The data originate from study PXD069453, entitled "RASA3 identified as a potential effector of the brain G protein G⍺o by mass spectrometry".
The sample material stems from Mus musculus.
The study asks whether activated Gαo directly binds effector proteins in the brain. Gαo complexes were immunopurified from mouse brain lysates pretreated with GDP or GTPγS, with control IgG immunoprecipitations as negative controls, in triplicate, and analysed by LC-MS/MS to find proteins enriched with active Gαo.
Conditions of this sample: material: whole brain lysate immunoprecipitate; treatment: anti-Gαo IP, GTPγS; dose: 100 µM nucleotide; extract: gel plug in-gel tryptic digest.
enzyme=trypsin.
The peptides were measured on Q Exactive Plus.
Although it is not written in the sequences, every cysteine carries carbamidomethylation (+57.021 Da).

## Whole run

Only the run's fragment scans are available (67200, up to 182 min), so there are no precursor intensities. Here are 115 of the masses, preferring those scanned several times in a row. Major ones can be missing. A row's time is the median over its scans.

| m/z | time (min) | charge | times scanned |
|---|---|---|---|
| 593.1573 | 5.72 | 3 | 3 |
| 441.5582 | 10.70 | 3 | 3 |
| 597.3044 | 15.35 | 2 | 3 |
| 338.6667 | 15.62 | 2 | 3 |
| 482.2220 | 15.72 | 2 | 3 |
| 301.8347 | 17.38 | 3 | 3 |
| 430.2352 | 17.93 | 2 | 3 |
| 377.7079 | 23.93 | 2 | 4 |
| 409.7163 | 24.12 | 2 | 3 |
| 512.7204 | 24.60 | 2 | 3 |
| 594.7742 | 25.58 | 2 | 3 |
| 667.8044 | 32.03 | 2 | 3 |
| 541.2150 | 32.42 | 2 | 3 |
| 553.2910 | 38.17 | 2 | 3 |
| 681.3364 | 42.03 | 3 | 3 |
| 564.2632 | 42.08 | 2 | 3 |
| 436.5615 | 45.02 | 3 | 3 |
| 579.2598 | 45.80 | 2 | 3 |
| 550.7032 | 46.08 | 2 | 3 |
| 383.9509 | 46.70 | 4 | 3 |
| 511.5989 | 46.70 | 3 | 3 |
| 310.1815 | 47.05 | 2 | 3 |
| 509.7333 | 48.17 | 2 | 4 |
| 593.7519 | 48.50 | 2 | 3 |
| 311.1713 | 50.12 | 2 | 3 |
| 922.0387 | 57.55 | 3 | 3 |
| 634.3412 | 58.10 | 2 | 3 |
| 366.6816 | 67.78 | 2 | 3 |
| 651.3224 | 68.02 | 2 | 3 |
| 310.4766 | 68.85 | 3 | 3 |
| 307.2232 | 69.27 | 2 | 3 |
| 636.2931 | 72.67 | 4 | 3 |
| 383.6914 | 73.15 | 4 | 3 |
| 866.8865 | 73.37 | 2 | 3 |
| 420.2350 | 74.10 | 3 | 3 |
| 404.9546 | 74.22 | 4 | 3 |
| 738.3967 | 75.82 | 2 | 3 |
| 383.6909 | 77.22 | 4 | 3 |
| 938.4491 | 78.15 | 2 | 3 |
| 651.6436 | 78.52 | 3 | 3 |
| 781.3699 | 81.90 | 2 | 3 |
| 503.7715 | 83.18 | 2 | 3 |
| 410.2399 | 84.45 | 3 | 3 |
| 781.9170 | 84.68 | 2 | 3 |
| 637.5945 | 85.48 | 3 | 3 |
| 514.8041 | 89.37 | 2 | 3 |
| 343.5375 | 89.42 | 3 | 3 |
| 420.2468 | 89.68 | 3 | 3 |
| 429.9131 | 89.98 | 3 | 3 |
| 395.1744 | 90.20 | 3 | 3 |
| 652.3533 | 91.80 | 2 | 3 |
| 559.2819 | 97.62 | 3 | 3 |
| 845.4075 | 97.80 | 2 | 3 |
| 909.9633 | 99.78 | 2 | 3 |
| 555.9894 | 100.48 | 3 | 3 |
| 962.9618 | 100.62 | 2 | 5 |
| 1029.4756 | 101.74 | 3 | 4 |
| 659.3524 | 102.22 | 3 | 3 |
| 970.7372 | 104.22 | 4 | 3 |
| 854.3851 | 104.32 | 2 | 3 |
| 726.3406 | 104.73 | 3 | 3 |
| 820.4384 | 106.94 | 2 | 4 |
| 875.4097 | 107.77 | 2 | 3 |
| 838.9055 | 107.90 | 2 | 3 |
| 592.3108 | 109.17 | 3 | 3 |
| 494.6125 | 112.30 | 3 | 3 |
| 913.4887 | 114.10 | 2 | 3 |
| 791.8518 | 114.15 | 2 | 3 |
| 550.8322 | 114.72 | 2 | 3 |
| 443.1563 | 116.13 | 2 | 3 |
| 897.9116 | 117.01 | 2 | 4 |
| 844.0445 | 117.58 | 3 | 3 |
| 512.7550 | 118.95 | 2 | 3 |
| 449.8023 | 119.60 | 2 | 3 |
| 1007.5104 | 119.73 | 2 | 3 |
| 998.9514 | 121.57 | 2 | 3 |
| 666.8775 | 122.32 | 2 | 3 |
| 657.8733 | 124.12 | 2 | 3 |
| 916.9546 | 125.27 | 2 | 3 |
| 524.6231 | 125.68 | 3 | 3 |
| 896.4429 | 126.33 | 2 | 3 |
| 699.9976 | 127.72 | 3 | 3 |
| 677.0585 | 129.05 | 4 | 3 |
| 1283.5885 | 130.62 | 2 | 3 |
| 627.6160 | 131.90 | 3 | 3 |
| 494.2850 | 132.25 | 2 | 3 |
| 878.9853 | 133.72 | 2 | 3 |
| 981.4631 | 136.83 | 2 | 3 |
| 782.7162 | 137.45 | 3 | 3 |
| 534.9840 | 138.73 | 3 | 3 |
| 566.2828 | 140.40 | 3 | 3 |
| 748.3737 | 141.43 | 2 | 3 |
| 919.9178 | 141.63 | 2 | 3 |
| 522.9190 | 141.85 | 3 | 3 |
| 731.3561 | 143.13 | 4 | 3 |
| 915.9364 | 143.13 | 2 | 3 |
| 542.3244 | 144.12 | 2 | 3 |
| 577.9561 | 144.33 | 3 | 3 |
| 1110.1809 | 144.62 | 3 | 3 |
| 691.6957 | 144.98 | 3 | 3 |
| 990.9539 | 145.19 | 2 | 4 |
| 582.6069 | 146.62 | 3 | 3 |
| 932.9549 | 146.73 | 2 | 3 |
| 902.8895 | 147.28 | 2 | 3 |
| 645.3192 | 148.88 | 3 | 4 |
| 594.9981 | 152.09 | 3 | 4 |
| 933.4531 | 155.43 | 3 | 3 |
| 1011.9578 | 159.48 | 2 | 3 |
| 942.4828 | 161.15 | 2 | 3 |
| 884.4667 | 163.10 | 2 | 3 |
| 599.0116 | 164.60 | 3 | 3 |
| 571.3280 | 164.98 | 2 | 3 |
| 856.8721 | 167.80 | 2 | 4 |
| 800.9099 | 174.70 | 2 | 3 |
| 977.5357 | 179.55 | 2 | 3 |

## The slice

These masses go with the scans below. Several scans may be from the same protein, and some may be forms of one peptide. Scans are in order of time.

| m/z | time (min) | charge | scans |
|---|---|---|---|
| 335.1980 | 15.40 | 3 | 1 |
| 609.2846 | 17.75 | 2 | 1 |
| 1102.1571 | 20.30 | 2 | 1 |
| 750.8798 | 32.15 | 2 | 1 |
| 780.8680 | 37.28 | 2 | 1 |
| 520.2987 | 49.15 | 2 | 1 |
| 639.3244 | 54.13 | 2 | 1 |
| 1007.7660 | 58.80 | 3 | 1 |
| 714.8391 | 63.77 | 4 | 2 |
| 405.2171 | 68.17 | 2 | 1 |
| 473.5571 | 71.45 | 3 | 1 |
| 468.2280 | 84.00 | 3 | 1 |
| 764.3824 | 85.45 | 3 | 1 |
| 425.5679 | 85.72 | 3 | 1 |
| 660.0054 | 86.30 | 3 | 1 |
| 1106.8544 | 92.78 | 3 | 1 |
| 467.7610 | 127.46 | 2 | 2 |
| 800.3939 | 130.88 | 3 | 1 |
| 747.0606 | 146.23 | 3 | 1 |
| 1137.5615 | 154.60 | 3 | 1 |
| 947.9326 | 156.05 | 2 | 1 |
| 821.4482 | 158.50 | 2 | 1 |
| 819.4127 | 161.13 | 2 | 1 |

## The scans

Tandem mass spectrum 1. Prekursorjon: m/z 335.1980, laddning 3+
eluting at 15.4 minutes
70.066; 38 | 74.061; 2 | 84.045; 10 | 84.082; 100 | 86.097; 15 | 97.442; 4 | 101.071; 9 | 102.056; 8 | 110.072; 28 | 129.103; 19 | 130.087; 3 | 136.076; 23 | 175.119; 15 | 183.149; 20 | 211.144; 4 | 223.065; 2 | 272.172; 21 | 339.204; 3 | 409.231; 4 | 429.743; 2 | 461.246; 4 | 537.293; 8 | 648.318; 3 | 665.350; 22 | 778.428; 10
Peptide: KPLQQHPR [very strong, 99%]
From: Sorbin and SH3 domain-containing protein 1 (Sorbs1, Q62417)
Fragment matches: 70.066 (immonium P) | 84.045 (immonium Q-NH3) | 84.082 (immonium K-NH3) | 86.097 (immonium L/I) | 101.071 (immonium Q) | 110.072 (immonium H) | 175.119 (y1) | 183.149 (internal PL-CO) | 211.144 (internal PL) | 272.172 (y2) | 339.204 (internal PLQ) | 409.231 (y3) | 537.293 (y4) | 648.318 (y5-NH3) | 665.350 (y5) | 778.428 (y6)

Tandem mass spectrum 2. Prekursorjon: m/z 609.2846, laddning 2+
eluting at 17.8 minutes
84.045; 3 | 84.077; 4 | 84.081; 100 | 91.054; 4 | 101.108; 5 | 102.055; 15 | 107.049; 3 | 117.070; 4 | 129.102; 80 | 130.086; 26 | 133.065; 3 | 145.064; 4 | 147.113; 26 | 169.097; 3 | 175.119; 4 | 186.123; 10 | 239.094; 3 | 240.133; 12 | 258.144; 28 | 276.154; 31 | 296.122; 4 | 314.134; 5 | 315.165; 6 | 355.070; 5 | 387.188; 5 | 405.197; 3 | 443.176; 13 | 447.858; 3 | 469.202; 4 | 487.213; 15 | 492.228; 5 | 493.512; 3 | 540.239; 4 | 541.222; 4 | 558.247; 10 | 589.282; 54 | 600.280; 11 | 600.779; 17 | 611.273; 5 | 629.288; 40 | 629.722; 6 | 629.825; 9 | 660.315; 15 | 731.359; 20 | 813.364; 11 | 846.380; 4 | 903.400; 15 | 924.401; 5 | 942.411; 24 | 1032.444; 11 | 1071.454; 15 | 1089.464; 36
Peptide: KGEGDAAPSEEK [very strong, 99%]
From: Neuromodulin (Gap43, P06837)
Fragment matches: 84.045 (immonium E-H2O) | 84.081 (immonium K-NH3) | 101.108 (a1) | 102.055 (immonium E) | 129.102 (y1-H2O) | 130.086 (y1-NH3) | 147.113 (y1) | 169.097 (b2-NH3) | 186.123 (b2) | 240.133 (internal AAP) | 258.144 (y2-H2O) | 276.154 (y2) | 296.122 (internal PSE-H2O) | 314.134 (internal PSE) | 315.165 (b3) | 387.188 (y3-H2O) | 405.197 (y3) | 443.176 (internal PSEE) | 469.202 (b5-H2O) | 487.213 (b5) | 492.228 (y4) | 540.239 (b6-H2O) | 541.222 (b6-NH3) | 558.247 (b6) | 589.282 (y5) | 600.280 (parent-H2O^2) | 611.273 (b7-H2O) | 629.288 (b7) | 660.315 (y6) | 731.359 (y7) | 813.364 (b9) | 846.380 (y8) | 903.400 (y9) | 924.401 (b10-H2O) | 942.411 (b10) | 1032.444 (y10) | 1071.454 (b11) | 1089.464 (y11)

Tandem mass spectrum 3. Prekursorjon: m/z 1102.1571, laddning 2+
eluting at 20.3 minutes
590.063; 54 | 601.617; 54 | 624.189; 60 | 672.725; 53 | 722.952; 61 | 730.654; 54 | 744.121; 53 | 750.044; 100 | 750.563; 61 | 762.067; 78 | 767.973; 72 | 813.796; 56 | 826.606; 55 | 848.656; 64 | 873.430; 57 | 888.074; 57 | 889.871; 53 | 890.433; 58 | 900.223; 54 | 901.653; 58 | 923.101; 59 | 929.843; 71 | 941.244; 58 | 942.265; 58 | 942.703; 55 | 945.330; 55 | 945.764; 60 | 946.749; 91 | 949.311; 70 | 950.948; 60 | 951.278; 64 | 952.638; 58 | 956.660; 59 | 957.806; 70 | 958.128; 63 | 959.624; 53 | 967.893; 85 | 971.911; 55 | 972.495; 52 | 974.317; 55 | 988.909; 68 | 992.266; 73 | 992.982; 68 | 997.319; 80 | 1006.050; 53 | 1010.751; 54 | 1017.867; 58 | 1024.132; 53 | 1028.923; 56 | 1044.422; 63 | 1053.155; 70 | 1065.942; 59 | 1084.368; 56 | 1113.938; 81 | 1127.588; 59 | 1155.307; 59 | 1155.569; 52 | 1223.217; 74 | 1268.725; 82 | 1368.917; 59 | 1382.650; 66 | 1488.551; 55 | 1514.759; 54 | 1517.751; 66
Peptide: no peptide assigned

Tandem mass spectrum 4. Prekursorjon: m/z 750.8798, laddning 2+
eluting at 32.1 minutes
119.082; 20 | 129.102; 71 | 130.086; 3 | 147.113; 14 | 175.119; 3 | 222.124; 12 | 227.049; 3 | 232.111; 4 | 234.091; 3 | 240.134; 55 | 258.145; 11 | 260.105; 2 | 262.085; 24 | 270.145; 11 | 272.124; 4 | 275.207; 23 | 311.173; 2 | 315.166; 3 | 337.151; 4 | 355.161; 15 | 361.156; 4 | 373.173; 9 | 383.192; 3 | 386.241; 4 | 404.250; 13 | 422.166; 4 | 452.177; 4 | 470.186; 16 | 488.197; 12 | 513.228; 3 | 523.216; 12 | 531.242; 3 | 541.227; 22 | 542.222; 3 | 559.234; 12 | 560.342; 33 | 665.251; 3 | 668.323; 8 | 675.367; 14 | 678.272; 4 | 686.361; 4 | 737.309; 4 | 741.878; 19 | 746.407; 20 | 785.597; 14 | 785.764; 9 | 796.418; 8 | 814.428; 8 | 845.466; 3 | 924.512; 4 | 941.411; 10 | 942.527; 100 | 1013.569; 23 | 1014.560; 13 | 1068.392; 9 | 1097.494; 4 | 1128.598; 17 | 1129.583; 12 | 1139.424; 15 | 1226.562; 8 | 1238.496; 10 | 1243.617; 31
Peptide: EKDDAPVADGVEKK [very strong, 99%]
From: Neuromodulin (Gap43, P06837)
Fragment matches: 129.102 (y1-H2O) | 130.086 (y1-NH3) | 147.113 (y1) | 240.134 (b2-H2O) | 258.145 (b2) | 272.124 (internal DGV) | 275.207 (y2) | 355.161 (b3-H2O) | 373.173 (b3) | 383.192 (internal DAPV) | 386.241 (y3-H2O) | 404.250 (y3) | 470.186 (b4-H2O) | 488.197 (b4) | 531.242 (a5) | 541.227 (b5-H2O) | 559.234 (b5) | 560.342 (y5) | 675.367 (y6) | 686.361 (y13^2) | 741.878 (parent-H2O^2) | 746.407 (y7) | 845.466 (y8) | 924.512 (y9-H2O) | 941.411 (b9) | 942.527 (y9) | 1013.569 (y10) | 1097.494 (b11) | 1128.598 (y11) | 1226.562 (b12) | 1243.617 (y12)

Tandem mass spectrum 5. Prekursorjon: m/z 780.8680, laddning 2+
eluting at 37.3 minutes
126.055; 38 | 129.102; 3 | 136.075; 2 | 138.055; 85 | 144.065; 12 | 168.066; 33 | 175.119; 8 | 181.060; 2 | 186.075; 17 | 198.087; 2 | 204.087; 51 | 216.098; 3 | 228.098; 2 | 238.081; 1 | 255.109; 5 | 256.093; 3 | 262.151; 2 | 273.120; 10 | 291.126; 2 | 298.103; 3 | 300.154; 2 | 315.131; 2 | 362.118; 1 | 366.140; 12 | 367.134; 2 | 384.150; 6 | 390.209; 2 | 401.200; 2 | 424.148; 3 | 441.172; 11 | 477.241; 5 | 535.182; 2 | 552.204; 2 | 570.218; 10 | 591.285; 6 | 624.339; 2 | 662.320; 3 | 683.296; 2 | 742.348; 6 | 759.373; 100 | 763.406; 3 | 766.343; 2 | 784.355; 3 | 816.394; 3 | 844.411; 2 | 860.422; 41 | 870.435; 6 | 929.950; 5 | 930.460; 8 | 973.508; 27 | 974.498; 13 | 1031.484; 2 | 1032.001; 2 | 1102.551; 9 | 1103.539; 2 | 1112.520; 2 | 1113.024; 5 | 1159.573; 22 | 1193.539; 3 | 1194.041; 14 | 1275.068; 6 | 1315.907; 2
Peptide: EGSQGELTPANSQSR [very strong, 99%]
From: COP9 signalosome complex subunit 1 (Gps1, Q99LD4)
Fragment matches: 175.119 (y1) | 198.087 (internal SQ-H2O) | 216.098 (internal SQ) | 255.109 (internal GSQ-H2O) | 256.093 (b3-H2O) | 262.151 (y2) | 273.120 (internal GSQ) | 300.154 (internal GEL) | 315.131 (internal QGE) | 384.150 (b4-H2O) | 390.209 (y3) | 441.172 (b5-H2O) | 477.241 (y4) | 570.218 (b6-H2O) | 591.285 (y5) | 662.320 (y6) | 683.296 (b7-H2O) | 742.348 (y7-NH3) | 759.373 (y7) | 784.355 (b8-H2O) | 860.422 (y8) | 973.508 (y9) | 1102.551 (y10) | 1159.573 (y11)

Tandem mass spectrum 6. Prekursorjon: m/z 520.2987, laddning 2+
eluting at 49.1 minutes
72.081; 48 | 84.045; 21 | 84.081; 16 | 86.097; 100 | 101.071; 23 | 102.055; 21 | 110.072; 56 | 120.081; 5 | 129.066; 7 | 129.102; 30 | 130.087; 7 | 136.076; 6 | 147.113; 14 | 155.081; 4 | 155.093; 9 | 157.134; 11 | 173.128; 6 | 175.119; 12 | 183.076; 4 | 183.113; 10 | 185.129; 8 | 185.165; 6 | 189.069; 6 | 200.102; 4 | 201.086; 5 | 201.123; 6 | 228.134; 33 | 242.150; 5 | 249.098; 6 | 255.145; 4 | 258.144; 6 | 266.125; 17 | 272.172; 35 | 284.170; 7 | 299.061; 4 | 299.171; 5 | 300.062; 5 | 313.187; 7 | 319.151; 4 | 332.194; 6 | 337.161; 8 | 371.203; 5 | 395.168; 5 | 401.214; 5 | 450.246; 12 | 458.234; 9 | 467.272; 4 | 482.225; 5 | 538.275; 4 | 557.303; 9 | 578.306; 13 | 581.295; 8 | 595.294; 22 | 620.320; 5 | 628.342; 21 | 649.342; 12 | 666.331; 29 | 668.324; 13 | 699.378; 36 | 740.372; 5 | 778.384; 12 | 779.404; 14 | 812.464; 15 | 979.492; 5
Peptide: GAVLAAVSSHK [very strong, 99%]
From: Peripheral plasma membrane protein CASK (Cask, O70589)
Fragment matches: 72.081 (immonium V) | 84.081 (immonium K-NH3) | 86.097 (immonium L/I) | 101.071 (a2) | 110.072 (immonium H) | 129.066 (b2) | 129.102 (y1-H2O) | 130.087 (y1-NH3) | 147.113 (y1) | 157.134 (internal LA-CO) | 185.129 (internal LA) | 228.134 (b3) | 242.150 (internal AAV) | 258.144 (internal AVS) | 284.170 (y2) | 371.203 (y3) | 458.234 (y4) | 557.303 (y5) | 628.342 (y6) | 699.378 (y7) | 812.464 (y8)

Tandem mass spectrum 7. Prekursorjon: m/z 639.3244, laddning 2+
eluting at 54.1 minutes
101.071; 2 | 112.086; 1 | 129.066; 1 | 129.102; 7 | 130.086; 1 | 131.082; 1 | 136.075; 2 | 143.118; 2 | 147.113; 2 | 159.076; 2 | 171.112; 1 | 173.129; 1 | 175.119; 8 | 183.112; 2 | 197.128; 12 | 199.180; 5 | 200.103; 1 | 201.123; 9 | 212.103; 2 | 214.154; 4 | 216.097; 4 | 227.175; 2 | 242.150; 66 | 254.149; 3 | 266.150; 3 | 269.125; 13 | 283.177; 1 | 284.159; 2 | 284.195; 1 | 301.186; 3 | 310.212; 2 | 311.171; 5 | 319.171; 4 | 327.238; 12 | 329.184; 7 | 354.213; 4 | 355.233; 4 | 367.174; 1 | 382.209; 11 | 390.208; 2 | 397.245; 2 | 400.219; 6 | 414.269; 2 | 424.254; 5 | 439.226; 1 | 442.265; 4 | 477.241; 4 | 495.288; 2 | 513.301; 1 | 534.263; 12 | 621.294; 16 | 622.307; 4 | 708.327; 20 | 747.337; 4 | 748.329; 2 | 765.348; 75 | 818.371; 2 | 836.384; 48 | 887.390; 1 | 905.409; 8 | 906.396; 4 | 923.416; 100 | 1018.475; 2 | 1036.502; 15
Peptide: AGLLSAGSSGSAGSR [very strong, 99%]
From: C-Jun-amino-terminal kinase-interacting protein 1 (Mapk8ip1, Q9WVI9)
Fragment matches: 101.071 (a2) | 112.086 (immonium R-NH3) | 129.066 (b2) | 131.082 (internal SA-CO) | 143.118 (internal GL-CO) | 159.076 (internal SA) | 171.112 (internal GL) | 173.129 (internal LS-CO) | 175.119 (y1) | 183.112 (internal LS-H2O) | 199.180 (internal LL-CO) | 201.123 (internal LS) | 214.154 (a3) | 216.097 (internal SAG) | 227.175 (internal LL) | 242.150 (b3) | 284.195 (internal GLL) | 319.171 (y3) | 327.238 (a4) | 329.184 (internal LSAG) | 355.233 (b4) | 390.208 (y4) | 414.269 (a5) | 424.254 (b5-H2O) | 442.265 (b5) | 477.241 (y5) | 495.288 (b6-H2O) | 513.301 (b6) | 534.263 (y6) | 621.294 (y7) | 708.327 (y8) | 747.337 (y9-H2O) | 765.348 (y9) | 818.371 (y10-H2O) | 836.384 (y10) | 905.409 (y11-H2O) | 906.396 (y11-NH3) | 923.416 (y11) | 1036.502 (y12)

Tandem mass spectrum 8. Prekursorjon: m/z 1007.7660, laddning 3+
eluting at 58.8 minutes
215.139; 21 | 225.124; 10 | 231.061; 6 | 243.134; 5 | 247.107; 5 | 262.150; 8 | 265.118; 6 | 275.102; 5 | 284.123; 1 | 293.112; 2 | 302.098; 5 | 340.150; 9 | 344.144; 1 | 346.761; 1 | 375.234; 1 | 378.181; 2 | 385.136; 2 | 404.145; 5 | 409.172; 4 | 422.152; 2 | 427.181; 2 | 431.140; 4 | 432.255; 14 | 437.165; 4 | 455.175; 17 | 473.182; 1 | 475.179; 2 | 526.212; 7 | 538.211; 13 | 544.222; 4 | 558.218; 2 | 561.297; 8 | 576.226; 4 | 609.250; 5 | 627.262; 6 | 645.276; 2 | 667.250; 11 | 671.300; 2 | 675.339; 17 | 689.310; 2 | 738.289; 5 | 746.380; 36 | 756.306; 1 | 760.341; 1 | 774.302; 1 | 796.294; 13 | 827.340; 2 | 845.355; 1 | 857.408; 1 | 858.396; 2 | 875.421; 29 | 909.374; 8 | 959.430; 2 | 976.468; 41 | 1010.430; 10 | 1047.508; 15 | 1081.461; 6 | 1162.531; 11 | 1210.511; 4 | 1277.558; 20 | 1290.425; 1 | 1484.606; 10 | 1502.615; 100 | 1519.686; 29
Peptide: no peptide assigned

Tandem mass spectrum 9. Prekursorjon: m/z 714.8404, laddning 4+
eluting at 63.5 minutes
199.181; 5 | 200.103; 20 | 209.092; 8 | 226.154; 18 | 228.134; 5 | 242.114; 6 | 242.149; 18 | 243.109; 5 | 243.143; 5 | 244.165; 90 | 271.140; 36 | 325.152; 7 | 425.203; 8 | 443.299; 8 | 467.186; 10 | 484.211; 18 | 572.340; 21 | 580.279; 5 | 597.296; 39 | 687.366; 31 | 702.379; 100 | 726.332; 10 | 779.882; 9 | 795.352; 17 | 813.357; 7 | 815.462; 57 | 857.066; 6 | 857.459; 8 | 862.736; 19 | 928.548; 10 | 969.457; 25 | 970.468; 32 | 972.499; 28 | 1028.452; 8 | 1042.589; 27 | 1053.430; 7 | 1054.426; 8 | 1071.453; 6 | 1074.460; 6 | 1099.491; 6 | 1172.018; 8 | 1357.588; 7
Peptide: AAQPPTETAESSQAEEEKDAVDEAKPK [strong, 90%]
From: Neuromodulin (Gap43, P06837)
Fragment matches: 226.154 (y2-H2O) | 243.143 (a3) | 244.165 (y2) | 271.140 (b3) | 425.203 (internal PPTE) | 443.299 (y4) | 572.340 (y5) | 687.366 (y6) | 779.882 (y14^2) | 862.736 (y24^3) | 972.499 (y9)

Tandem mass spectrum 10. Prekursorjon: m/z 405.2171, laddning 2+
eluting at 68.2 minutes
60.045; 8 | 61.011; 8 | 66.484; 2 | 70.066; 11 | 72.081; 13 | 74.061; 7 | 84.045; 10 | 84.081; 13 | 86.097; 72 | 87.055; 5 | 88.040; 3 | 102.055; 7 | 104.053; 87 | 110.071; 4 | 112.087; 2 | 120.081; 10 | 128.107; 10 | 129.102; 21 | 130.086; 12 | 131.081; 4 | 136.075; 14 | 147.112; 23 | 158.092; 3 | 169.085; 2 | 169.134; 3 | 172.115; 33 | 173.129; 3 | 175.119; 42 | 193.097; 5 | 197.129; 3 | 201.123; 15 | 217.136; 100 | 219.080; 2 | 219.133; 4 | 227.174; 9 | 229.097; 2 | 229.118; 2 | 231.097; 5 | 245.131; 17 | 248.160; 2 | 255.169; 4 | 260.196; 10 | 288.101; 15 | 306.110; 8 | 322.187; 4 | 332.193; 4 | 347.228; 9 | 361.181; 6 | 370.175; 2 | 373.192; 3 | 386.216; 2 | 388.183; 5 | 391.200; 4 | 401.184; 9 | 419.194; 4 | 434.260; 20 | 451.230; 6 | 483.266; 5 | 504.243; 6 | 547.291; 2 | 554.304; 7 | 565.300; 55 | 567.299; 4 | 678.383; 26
Peptide: MLMSSIK [very strong, 99%]
From: Inositol monophosphatase 1 (Impa1, O55023)
Fragment matches: 60.045 (immonium S) | 84.081 (immonium K-NH3) | 86.097 (immonium L/I) | 104.053 (immonium M) | 129.102 (y1-H2O) | 130.086 (y1-NH3) | 147.112 (y1) | 173.129 (internal SI-CO) | 201.123 (internal SI) | 217.136 (a2) | 219.080 (internal MS) | 245.131 (b2) | 260.196 (y2) | 288.101 (internal MSS-H2O) | 306.110 (internal MSS) | 347.228 (y3) | 419.194 (internal LMSS) | 434.260 (y4) | 547.291 (y5-H2O) | 565.300 (y5) | 678.383 (y6)

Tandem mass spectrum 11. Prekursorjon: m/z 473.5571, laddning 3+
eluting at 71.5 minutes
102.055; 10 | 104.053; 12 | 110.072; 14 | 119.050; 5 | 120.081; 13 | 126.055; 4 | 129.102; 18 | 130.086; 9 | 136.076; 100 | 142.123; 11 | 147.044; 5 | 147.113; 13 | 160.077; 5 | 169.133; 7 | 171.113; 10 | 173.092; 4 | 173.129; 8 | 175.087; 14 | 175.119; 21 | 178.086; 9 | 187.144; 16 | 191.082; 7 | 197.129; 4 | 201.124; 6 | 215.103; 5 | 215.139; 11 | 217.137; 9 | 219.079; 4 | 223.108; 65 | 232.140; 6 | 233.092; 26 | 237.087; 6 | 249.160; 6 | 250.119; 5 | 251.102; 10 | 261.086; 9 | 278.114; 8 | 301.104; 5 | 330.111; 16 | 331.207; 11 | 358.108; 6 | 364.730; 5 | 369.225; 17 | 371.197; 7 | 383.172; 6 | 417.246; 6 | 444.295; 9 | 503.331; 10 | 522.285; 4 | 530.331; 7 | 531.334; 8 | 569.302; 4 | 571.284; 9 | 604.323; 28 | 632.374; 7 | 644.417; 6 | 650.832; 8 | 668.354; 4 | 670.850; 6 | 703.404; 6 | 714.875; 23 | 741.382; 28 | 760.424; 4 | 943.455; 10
Peptide: YNPTW[+15.9949]HCIVGR [strong, 85%]
From: Dynein light chain 1, cytoplasmic (Dynll1, P63168) (or a close relative)
Fragment matches: 110.072 (immonium H) | 136.076 (immonium Y) | 175.119 (y1) | 232.140 (y2) | 250.119 (a2) | 261.086 (b2-NH3) | 278.114 (b2) | 331.207 (y3) | 371.197 (y6^2) | 444.295 (y4) | 571.284 (y9^2) | 604.323 (y5) | 741.382 (y6) | 943.455 (y7)

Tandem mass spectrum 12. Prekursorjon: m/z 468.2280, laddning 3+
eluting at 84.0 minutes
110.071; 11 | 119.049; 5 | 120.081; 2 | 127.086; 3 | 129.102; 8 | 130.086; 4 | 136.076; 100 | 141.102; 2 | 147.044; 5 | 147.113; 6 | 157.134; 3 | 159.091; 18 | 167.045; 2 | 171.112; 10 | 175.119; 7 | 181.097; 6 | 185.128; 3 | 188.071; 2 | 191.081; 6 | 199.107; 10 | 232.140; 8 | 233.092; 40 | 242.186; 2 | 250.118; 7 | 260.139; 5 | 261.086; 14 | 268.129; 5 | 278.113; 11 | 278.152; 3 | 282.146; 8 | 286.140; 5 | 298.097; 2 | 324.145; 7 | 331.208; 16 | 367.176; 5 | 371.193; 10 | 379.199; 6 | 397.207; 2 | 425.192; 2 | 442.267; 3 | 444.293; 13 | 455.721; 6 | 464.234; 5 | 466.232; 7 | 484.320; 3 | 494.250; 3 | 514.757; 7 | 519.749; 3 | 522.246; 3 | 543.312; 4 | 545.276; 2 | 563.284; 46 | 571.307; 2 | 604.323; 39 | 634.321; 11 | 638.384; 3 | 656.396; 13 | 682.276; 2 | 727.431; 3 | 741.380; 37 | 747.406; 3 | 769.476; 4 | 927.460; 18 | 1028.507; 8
Compared with scan 11, the neutral mass is about 15.99 Da lighter. The peaks in common include that scan's b2, y1, y2, y3, y4, y5, y6 and y6^2. Shifted by that mass, divided by the ion's charge: scan 11's y7 to 927.460, y9^2 to 563.284.
Peptide: YNPTWHCIVGR [very strong, 99%]
From: Dynein light chain 1, cytoplasmic (Dynll1, P63168) (or a close relative)
Fragment matches: 110.071 (immonium H) | 136.076 (immonium Y) | 159.091 (immonium W) | 171.112 (internal PT-CO) | 175.119 (y1) | 181.097 (internal PT-H2O) | 199.107 (internal PT) | 232.140 (y2) | 250.118 (a2) | 261.086 (b2-NH3) | 278.113 (b2) | 298.097 (internal HC) | 324.145 (internal WH) | 331.208 (y3) | 371.193 (y6^2) | 425.192 (internal TWH) | 444.293 (y4) | 455.721 (y7-NH3^2) | 464.234 (y7^2) | 514.757 (y8^2) | 522.246 (internal PTWH) | 563.284 (y9^2) | 604.323 (y5) | 682.276 (internal PTWHC) | 741.380 (y6) | 927.460 (y7) | 1028.507 (y8)

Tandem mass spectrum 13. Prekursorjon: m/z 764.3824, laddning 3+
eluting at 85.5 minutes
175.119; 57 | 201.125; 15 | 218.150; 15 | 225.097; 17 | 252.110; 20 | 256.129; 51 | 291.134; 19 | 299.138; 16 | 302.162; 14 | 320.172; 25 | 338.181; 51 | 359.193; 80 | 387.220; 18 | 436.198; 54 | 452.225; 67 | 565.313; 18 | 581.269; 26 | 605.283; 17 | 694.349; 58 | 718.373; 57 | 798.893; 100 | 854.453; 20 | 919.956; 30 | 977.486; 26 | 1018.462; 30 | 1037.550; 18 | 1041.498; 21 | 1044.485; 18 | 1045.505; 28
Peptide: LSHNLEPPLDRPAGLEDCTR via the M+1 peak [strong, 90%]
From: a variant or close relative of Sorbin and SH3 domain-containing protein 1 (Sorbs1, Q62417)
Fragment matches: 175.119 (y1) | 201.125 (b2) | 225.097 (internal SH) | 252.110 (internal HN) | 320.172 (b3-H2O) | 338.181 (b3) | 436.198 (y3) | 452.225 (b4) | 565.313 (b5) | 694.349 (b6) | 798.893 (y14^2) | 919.956 (y16^2) | 1018.462 (y9) | 1045.505 (y18^2)

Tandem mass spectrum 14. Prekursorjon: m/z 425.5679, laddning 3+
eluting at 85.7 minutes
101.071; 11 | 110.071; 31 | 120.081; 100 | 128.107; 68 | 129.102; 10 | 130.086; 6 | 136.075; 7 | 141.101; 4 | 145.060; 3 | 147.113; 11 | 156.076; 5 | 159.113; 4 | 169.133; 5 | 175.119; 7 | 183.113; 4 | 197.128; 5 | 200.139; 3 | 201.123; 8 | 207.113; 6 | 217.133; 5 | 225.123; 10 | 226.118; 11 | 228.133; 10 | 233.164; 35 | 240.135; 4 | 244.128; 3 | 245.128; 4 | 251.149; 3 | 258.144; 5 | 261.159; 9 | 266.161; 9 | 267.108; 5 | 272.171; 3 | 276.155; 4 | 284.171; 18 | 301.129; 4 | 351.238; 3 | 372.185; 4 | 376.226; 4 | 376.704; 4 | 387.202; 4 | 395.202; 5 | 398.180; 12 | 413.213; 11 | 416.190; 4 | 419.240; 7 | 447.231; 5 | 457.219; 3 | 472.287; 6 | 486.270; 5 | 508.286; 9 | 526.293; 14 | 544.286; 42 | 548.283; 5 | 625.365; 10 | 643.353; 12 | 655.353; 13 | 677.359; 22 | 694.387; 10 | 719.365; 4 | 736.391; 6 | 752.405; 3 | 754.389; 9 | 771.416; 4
Peptide: FLGSVQVPYHK [very strong, 99%]
From: C-Jun-amino-terminal kinase-interacting protein 1 (Mapk8ip1, Q9WVI9)
Fragment matches: 101.071 (immonium Q) | 110.071 (immonium H) | 120.081 (immonium F) | 129.102 (y1-H2O) | 130.086 (y1-NH3) | 136.075 (immonium Y) | 145.060 (internal GS) | 147.113 (y1) | 200.139 (internal VQ-CO) | 226.118 (internal GSV-H2O) | 228.133 (internal VQ) | 233.164 (a2) | 240.135 (internal LGS-H2O) | 244.128 (internal GSV) | 258.144 (internal LGS) | 261.159 (b2) | 266.161 (y2-H2O) | 284.171 (y2) | 301.129 (internal YH) | 372.185 (internal GSVQ) | 387.202 (b4-H2O) | 398.180 (internal PYH) | 447.231 (y3) | 486.270 (b5-H2O) | 544.286 (y4) | 643.353 (y5) | 754.389 (y6-NH3) | 771.416 (y6)
Looks chimeric with: VPFIYGR (2+, m/z 426.24): 175.119 (y1) | 197.128 (b2) | 395.202 (y3) | 508.286 (y4) | 655.353 (y5) | 677.359 (b6) | 752.405 (y6)

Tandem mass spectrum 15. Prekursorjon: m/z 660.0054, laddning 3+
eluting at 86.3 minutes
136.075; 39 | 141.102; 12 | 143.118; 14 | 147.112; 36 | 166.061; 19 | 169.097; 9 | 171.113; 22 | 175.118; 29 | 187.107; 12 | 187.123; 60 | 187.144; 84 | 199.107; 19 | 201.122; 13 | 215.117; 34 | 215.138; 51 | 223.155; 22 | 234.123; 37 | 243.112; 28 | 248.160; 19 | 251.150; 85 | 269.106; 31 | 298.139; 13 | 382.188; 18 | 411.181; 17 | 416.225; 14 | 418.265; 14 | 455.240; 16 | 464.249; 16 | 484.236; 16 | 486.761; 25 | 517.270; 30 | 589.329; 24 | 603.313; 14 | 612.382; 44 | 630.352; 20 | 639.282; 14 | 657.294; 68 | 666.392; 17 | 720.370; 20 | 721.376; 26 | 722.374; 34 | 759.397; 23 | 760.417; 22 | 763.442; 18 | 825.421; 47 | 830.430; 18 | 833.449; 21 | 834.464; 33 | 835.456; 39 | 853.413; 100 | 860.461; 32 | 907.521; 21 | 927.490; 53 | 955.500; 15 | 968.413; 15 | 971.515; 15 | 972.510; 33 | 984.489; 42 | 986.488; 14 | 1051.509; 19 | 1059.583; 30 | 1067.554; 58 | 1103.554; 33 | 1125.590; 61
Peptide: RAGEQDPVPTPAELTSPGR [very strong, 99%]
From: Sorbin and SH3 domain-containing protein 1 (Sorbs1, Q62417)
Fragment matches: 175.118 (y1) | 215.117 (y2-NH3) | 298.139 (internal PAE) | 416.225 (y4) | 455.240 (y9-H2O^2) | 464.249 (y9^2) | 517.270 (y5) | 630.352 (y6) | 639.282 (b6-H2O) | 657.294 (b6) | 722.374 (b14-H2O^2) | 759.397 (y7) | 825.421 (b16^2) | 830.430 (y8) | 853.413 (b8) | 927.490 (y9) | 1051.509 (b10) | 1125.590 (y11)

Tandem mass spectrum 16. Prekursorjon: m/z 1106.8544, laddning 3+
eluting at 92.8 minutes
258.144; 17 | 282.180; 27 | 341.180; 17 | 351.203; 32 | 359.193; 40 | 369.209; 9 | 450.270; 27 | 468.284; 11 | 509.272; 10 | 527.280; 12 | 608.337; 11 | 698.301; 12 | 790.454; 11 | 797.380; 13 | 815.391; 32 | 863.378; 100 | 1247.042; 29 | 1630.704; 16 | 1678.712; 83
Peptide: TVGTPIASVPGSTNTGTVPGSEKDSDPMETEEK [weak, 60%]
From: 26S proteasome non-ATPase regulatory subunit 1 (Psmd1, Q3TXS7), if the peptide is right
Fragment matches: 258.144 (b3) | 282.180 (internal PIA) | 341.180 (b4-H2O) | 359.193 (b4) | 369.209 (internal GTPI) | 468.284 (internal PIASV) | 863.378 (y7) | 1247.042 (y24^2) | 1678.712 (y15)

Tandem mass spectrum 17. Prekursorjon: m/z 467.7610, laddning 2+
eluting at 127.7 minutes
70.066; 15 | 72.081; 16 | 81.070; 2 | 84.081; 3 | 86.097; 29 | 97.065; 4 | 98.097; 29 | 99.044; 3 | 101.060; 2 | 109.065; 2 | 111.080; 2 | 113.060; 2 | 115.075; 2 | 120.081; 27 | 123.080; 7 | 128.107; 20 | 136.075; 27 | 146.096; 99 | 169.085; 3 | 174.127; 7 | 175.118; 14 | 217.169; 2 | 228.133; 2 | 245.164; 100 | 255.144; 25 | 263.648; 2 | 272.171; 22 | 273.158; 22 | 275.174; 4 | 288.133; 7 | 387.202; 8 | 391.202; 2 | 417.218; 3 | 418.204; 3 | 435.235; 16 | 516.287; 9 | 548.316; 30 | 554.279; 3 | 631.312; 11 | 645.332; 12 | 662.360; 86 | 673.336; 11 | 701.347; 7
Peptide: none found

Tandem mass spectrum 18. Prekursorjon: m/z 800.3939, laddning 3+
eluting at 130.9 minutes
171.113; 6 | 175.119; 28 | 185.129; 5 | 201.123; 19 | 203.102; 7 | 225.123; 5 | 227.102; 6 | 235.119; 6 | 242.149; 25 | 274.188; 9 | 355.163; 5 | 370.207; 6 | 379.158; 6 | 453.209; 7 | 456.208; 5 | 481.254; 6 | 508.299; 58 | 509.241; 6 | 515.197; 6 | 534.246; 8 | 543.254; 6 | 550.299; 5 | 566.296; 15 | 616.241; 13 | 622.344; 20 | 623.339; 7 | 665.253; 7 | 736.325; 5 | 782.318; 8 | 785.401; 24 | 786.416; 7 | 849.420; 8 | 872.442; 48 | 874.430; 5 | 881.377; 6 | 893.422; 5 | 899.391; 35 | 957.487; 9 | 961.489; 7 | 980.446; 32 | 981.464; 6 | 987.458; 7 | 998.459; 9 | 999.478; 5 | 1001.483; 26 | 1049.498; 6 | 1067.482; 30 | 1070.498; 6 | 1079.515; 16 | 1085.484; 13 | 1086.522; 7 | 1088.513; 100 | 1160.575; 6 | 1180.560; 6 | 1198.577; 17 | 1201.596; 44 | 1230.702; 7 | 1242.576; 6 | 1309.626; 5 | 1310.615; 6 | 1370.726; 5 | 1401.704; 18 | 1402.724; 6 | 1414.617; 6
Peptide: TPEQCPSVVSLLSESYNPHVR [very strong, 98%]
From: 26S proteasome non-ATPase regulatory subunit 1 (Psmd1, Q3TXS7)
Fragment matches: 171.113 (a2) | 175.119 (y1) | 201.123 (internal SL) | 227.102 (internal PE) | 235.119 (internal PH) | 274.188 (y2) | 355.163 (internal PEQ) | 456.208 (b4) | 508.299 (y4) | 616.241 (b5) | 622.344 (y5) | 782.318 (b7-H2O) | 785.401 (y6) | 872.442 (y7) | 881.377 (b8-H2O) | 899.391 (b8) | 980.446 (b9-H2O) | 998.459 (b9) | 1001.483 (y8) | 1067.482 (b10-H2O) | 1070.498 (y9-H2O) | 1085.484 (b10) | 1088.513 (y9) | 1180.560 (b11-H2O) | 1198.577 (b11) | 1201.596 (y10) | 1401.704 (y12)

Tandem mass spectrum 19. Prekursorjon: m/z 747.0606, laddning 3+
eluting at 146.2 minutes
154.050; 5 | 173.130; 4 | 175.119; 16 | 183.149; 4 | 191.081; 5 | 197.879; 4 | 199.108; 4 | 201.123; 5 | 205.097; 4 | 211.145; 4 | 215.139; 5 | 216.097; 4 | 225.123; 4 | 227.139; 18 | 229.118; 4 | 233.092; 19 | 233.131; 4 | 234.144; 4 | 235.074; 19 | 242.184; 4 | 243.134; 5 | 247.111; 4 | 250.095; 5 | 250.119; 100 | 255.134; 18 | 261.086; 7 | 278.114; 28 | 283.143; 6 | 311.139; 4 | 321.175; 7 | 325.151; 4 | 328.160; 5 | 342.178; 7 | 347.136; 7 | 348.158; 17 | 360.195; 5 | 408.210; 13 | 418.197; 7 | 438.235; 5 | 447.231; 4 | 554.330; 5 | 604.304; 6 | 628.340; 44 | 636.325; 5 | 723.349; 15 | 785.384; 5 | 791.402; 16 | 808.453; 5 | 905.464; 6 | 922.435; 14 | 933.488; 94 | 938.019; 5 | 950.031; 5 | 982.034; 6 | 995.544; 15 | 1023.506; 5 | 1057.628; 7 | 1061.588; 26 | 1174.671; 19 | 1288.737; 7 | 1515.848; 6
Peptide: NYSM[+15.9949]IVNNLLKPISVESSSK [very strong, 99%]
From: Calcyclin-binding protein (Cacybp, Q9CXW3)
Fragment matches: 173.130 (internal IS-CO) | 183.149 (internal PI-CO) | 201.123 (internal IS) | 211.145 (internal PI) | 229.118 (internal VE) | 234.144 (y2) | 235.074 (internal SM[+15.9949]) | 250.119 (a2) | 261.086 (b2-NH3) | 278.114 (b2) | 321.175 (y3) | 328.160 (internal VNN) | 342.178 (internal NNL) | 347.136 (b3-H2O) | 348.158 (internal SM[+15.9949]I) | 360.195 (internal M[+15.9949]IV) | 408.210 (y4) | 447.231 (internal SM[+15.9949]IV) | 636.325 (y6) | 723.349 (y7) | 933.488 (y9) | 938.019 (y17^2) | 1061.588 (y10) | 1174.671 (y11) | 1515.848 (y14)

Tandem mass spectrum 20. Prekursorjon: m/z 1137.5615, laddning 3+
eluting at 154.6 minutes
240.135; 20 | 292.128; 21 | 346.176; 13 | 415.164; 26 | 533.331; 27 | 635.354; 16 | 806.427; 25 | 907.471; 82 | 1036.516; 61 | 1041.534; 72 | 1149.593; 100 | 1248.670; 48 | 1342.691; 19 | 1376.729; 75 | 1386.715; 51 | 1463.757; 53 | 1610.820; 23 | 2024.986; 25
Peptide: GQYQEKPPLPFTPGMEFSGAVLETGTDVSTVK [strong, 90%]
From: Quinone oxidoreductase-like protein 2 (Cryzl2, Q3UNZ8)
Fragment matches: 292.128 (internal QY) | 346.176 (internal PFT) | 415.164 (internal PGME) | 533.331 (y5) | 806.427 (y8) | 907.471 (y9) | 1036.516 (y10) | 1041.534 (b9) | 1149.593 (y11) | 1248.670 (y12) | 1376.729 (y14) | 1386.715 (b12) | 1463.757 (y15) | 1610.820 (y16) | 2024.986 (y20)

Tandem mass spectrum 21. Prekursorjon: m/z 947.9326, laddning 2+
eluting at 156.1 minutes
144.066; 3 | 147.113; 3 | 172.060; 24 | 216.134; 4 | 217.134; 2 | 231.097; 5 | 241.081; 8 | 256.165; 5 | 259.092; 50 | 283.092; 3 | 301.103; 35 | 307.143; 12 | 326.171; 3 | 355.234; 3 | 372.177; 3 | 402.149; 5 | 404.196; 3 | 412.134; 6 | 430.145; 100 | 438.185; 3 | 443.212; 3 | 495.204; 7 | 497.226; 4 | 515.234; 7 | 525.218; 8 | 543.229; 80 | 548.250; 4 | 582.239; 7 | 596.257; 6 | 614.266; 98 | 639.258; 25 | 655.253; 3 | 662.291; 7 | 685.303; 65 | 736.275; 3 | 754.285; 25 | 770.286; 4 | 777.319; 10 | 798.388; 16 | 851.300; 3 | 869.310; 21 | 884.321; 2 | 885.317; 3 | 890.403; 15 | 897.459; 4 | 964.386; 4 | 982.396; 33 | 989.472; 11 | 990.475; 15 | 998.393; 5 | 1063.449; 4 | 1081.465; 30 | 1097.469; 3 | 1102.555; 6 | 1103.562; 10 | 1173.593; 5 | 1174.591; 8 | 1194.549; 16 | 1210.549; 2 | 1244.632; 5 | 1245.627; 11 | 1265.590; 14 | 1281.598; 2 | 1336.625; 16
Peptide: no peptide assigned

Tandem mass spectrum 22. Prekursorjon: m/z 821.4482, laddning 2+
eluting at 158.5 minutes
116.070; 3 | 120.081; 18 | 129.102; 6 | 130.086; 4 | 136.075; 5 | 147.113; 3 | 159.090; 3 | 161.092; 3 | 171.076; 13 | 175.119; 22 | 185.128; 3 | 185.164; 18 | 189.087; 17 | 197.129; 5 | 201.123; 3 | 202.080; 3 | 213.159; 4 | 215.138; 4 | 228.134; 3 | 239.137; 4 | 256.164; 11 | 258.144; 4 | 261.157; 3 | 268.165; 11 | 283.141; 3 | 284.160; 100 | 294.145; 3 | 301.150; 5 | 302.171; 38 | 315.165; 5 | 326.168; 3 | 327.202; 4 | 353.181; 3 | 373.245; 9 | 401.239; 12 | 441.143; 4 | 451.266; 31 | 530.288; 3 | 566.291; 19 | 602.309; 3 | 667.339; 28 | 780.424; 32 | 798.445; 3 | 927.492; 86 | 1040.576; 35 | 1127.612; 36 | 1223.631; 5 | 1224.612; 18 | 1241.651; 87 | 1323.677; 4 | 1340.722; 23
Peptide: STLVNSLFLTDLYR [very strong, 99%]
From: Septin-4 (Septin4, P28661)
Fragment matches: 120.081 (immonium F) | 136.075 (immonium Y) | 161.092 (a2) | 171.076 (b2-H2O) | 175.119 (y1) | 185.164 (internal LV-CO) | 189.087 (b2) | 197.129 (internal TL-H2O) | 201.123 (internal SL) | 202.080 (internal NS) | 213.159 (internal LV) | 215.138 (internal TL) | 283.141 (internal VNS-H2O) | 284.160 (b3-H2O) | 301.150 (internal VNS) | 302.171 (b3) | 315.165 (internal NSL) | 327.202 (internal LVN) | 373.245 (a4) | 401.239 (b4) | 451.266 (y3) | 566.291 (y4) | 602.309 (b6) | 667.339 (y5) | 780.424 (y6) | 927.492 (y7) | 1040.576 (y8) | 1127.612 (y9) | 1223.631 (y10-H2O) | 1241.651 (y10) | 1340.722 (y11)

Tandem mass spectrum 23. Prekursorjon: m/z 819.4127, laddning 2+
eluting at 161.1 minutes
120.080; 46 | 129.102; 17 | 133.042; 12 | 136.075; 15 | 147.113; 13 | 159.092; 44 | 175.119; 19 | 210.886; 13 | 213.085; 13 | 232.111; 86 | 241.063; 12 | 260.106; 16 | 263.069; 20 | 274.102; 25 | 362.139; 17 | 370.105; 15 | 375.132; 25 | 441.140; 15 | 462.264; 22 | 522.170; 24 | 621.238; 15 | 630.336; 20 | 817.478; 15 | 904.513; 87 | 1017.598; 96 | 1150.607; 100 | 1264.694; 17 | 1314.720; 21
Peptide: CVDM[+15.9949]VISELISTVR [very strong, 99%]
From: Dynamin-1 (Dnm1, P39053)
Fragment matches: 133.042 (a1) | 175.119 (y1) | 232.111 (a2) | 260.106 (b2) | 263.069 (internal DM[+15.9949]) | 362.139 (internal VDM[+15.9949]) | 375.132 (b3) | 462.264 (y4) | 522.170 (b4) | 621.238 (b5) | 817.478 (y7) | 904.513 (y8) | 1017.598 (y9) | 1314.720 (y12-CH4SO)

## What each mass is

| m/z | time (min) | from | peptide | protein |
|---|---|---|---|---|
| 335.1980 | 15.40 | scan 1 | KPLQQHPR | Sorbs1 |
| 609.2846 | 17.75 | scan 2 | KGEGDAAPSEEK | Gap43 |
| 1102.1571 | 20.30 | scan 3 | unassigned | - |
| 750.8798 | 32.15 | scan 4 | EKDDAPVADGVEKK | Gap43 |
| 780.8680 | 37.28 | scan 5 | EGSQGELTPANSQSR | Gps1 |
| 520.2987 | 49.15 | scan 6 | GAVLAAVSSHK | Cask |
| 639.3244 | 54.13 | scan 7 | AGLLSAGSSGSAGSR | Mapk8ip1 |
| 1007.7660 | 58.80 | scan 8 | unassigned | - |
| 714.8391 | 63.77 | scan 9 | AAQPPTETAESSQAEEEKDAVDEAKPK | Gap43 |
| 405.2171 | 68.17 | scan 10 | MLMSSIK | Impa1 |
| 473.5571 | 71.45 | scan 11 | YNPTW[+15.9949]HCIVGR | Dynll1 (or a close relative) |
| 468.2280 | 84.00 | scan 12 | YNPTWHCIVGR | Dynll1 (or a close relative) |
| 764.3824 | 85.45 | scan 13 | LSHNLEPPLDRPAGLEDCTR via the M+1 peak | a variant or close relative of Sorbs1 |
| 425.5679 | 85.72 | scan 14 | FLGSVQVPYHK | Mapk8ip1 |
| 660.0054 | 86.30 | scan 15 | RAGEQDPVPTPAELTSPGR | Sorbs1 |
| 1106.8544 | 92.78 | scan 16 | TVGTPIASVPGSTNTGTVPGSEKDSDPMETEEK (uncertain) | Psmd1, if the peptide is right |
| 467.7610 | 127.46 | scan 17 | unassigned | - |
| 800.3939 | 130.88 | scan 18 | TPEQCPSVVSLLSESYNPHVR | Psmd1 |
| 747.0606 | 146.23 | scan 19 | NYSM[+15.9949]IVNNLLKPISVESSSK | Cacybp |
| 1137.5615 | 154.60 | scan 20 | GQYQEKPPLPFTPGMEFSGAVLETGTDVSTVK | Cryzl2 |
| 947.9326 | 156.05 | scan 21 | unassigned | - |
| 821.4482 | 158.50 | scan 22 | STLVNSLFLTDLYR | Septin4 |
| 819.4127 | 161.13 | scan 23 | CVDM[+15.9949]VISELISTVR | Dnm1 |

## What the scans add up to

- Scans 1, 13 and 15: 3 peptides of Sorbin and SH3 domain-containing protein 1 (Sorbs1, Q62417) or of its close relatives.
- Scans 2, 4 and 9: 3 peptides of Neuromodulin (Gap43, P06837). These scans cover residues 68-81, 114-125 and 182-208 of its 227 residues.
- Scans 7 and 14: 2 peptides of C-Jun-amino-terminal kinase-interacting protein 1 (Mapk8ip1, Q9WVI9). These scans cover residues 72-86 and 567-577 of its 707 residues.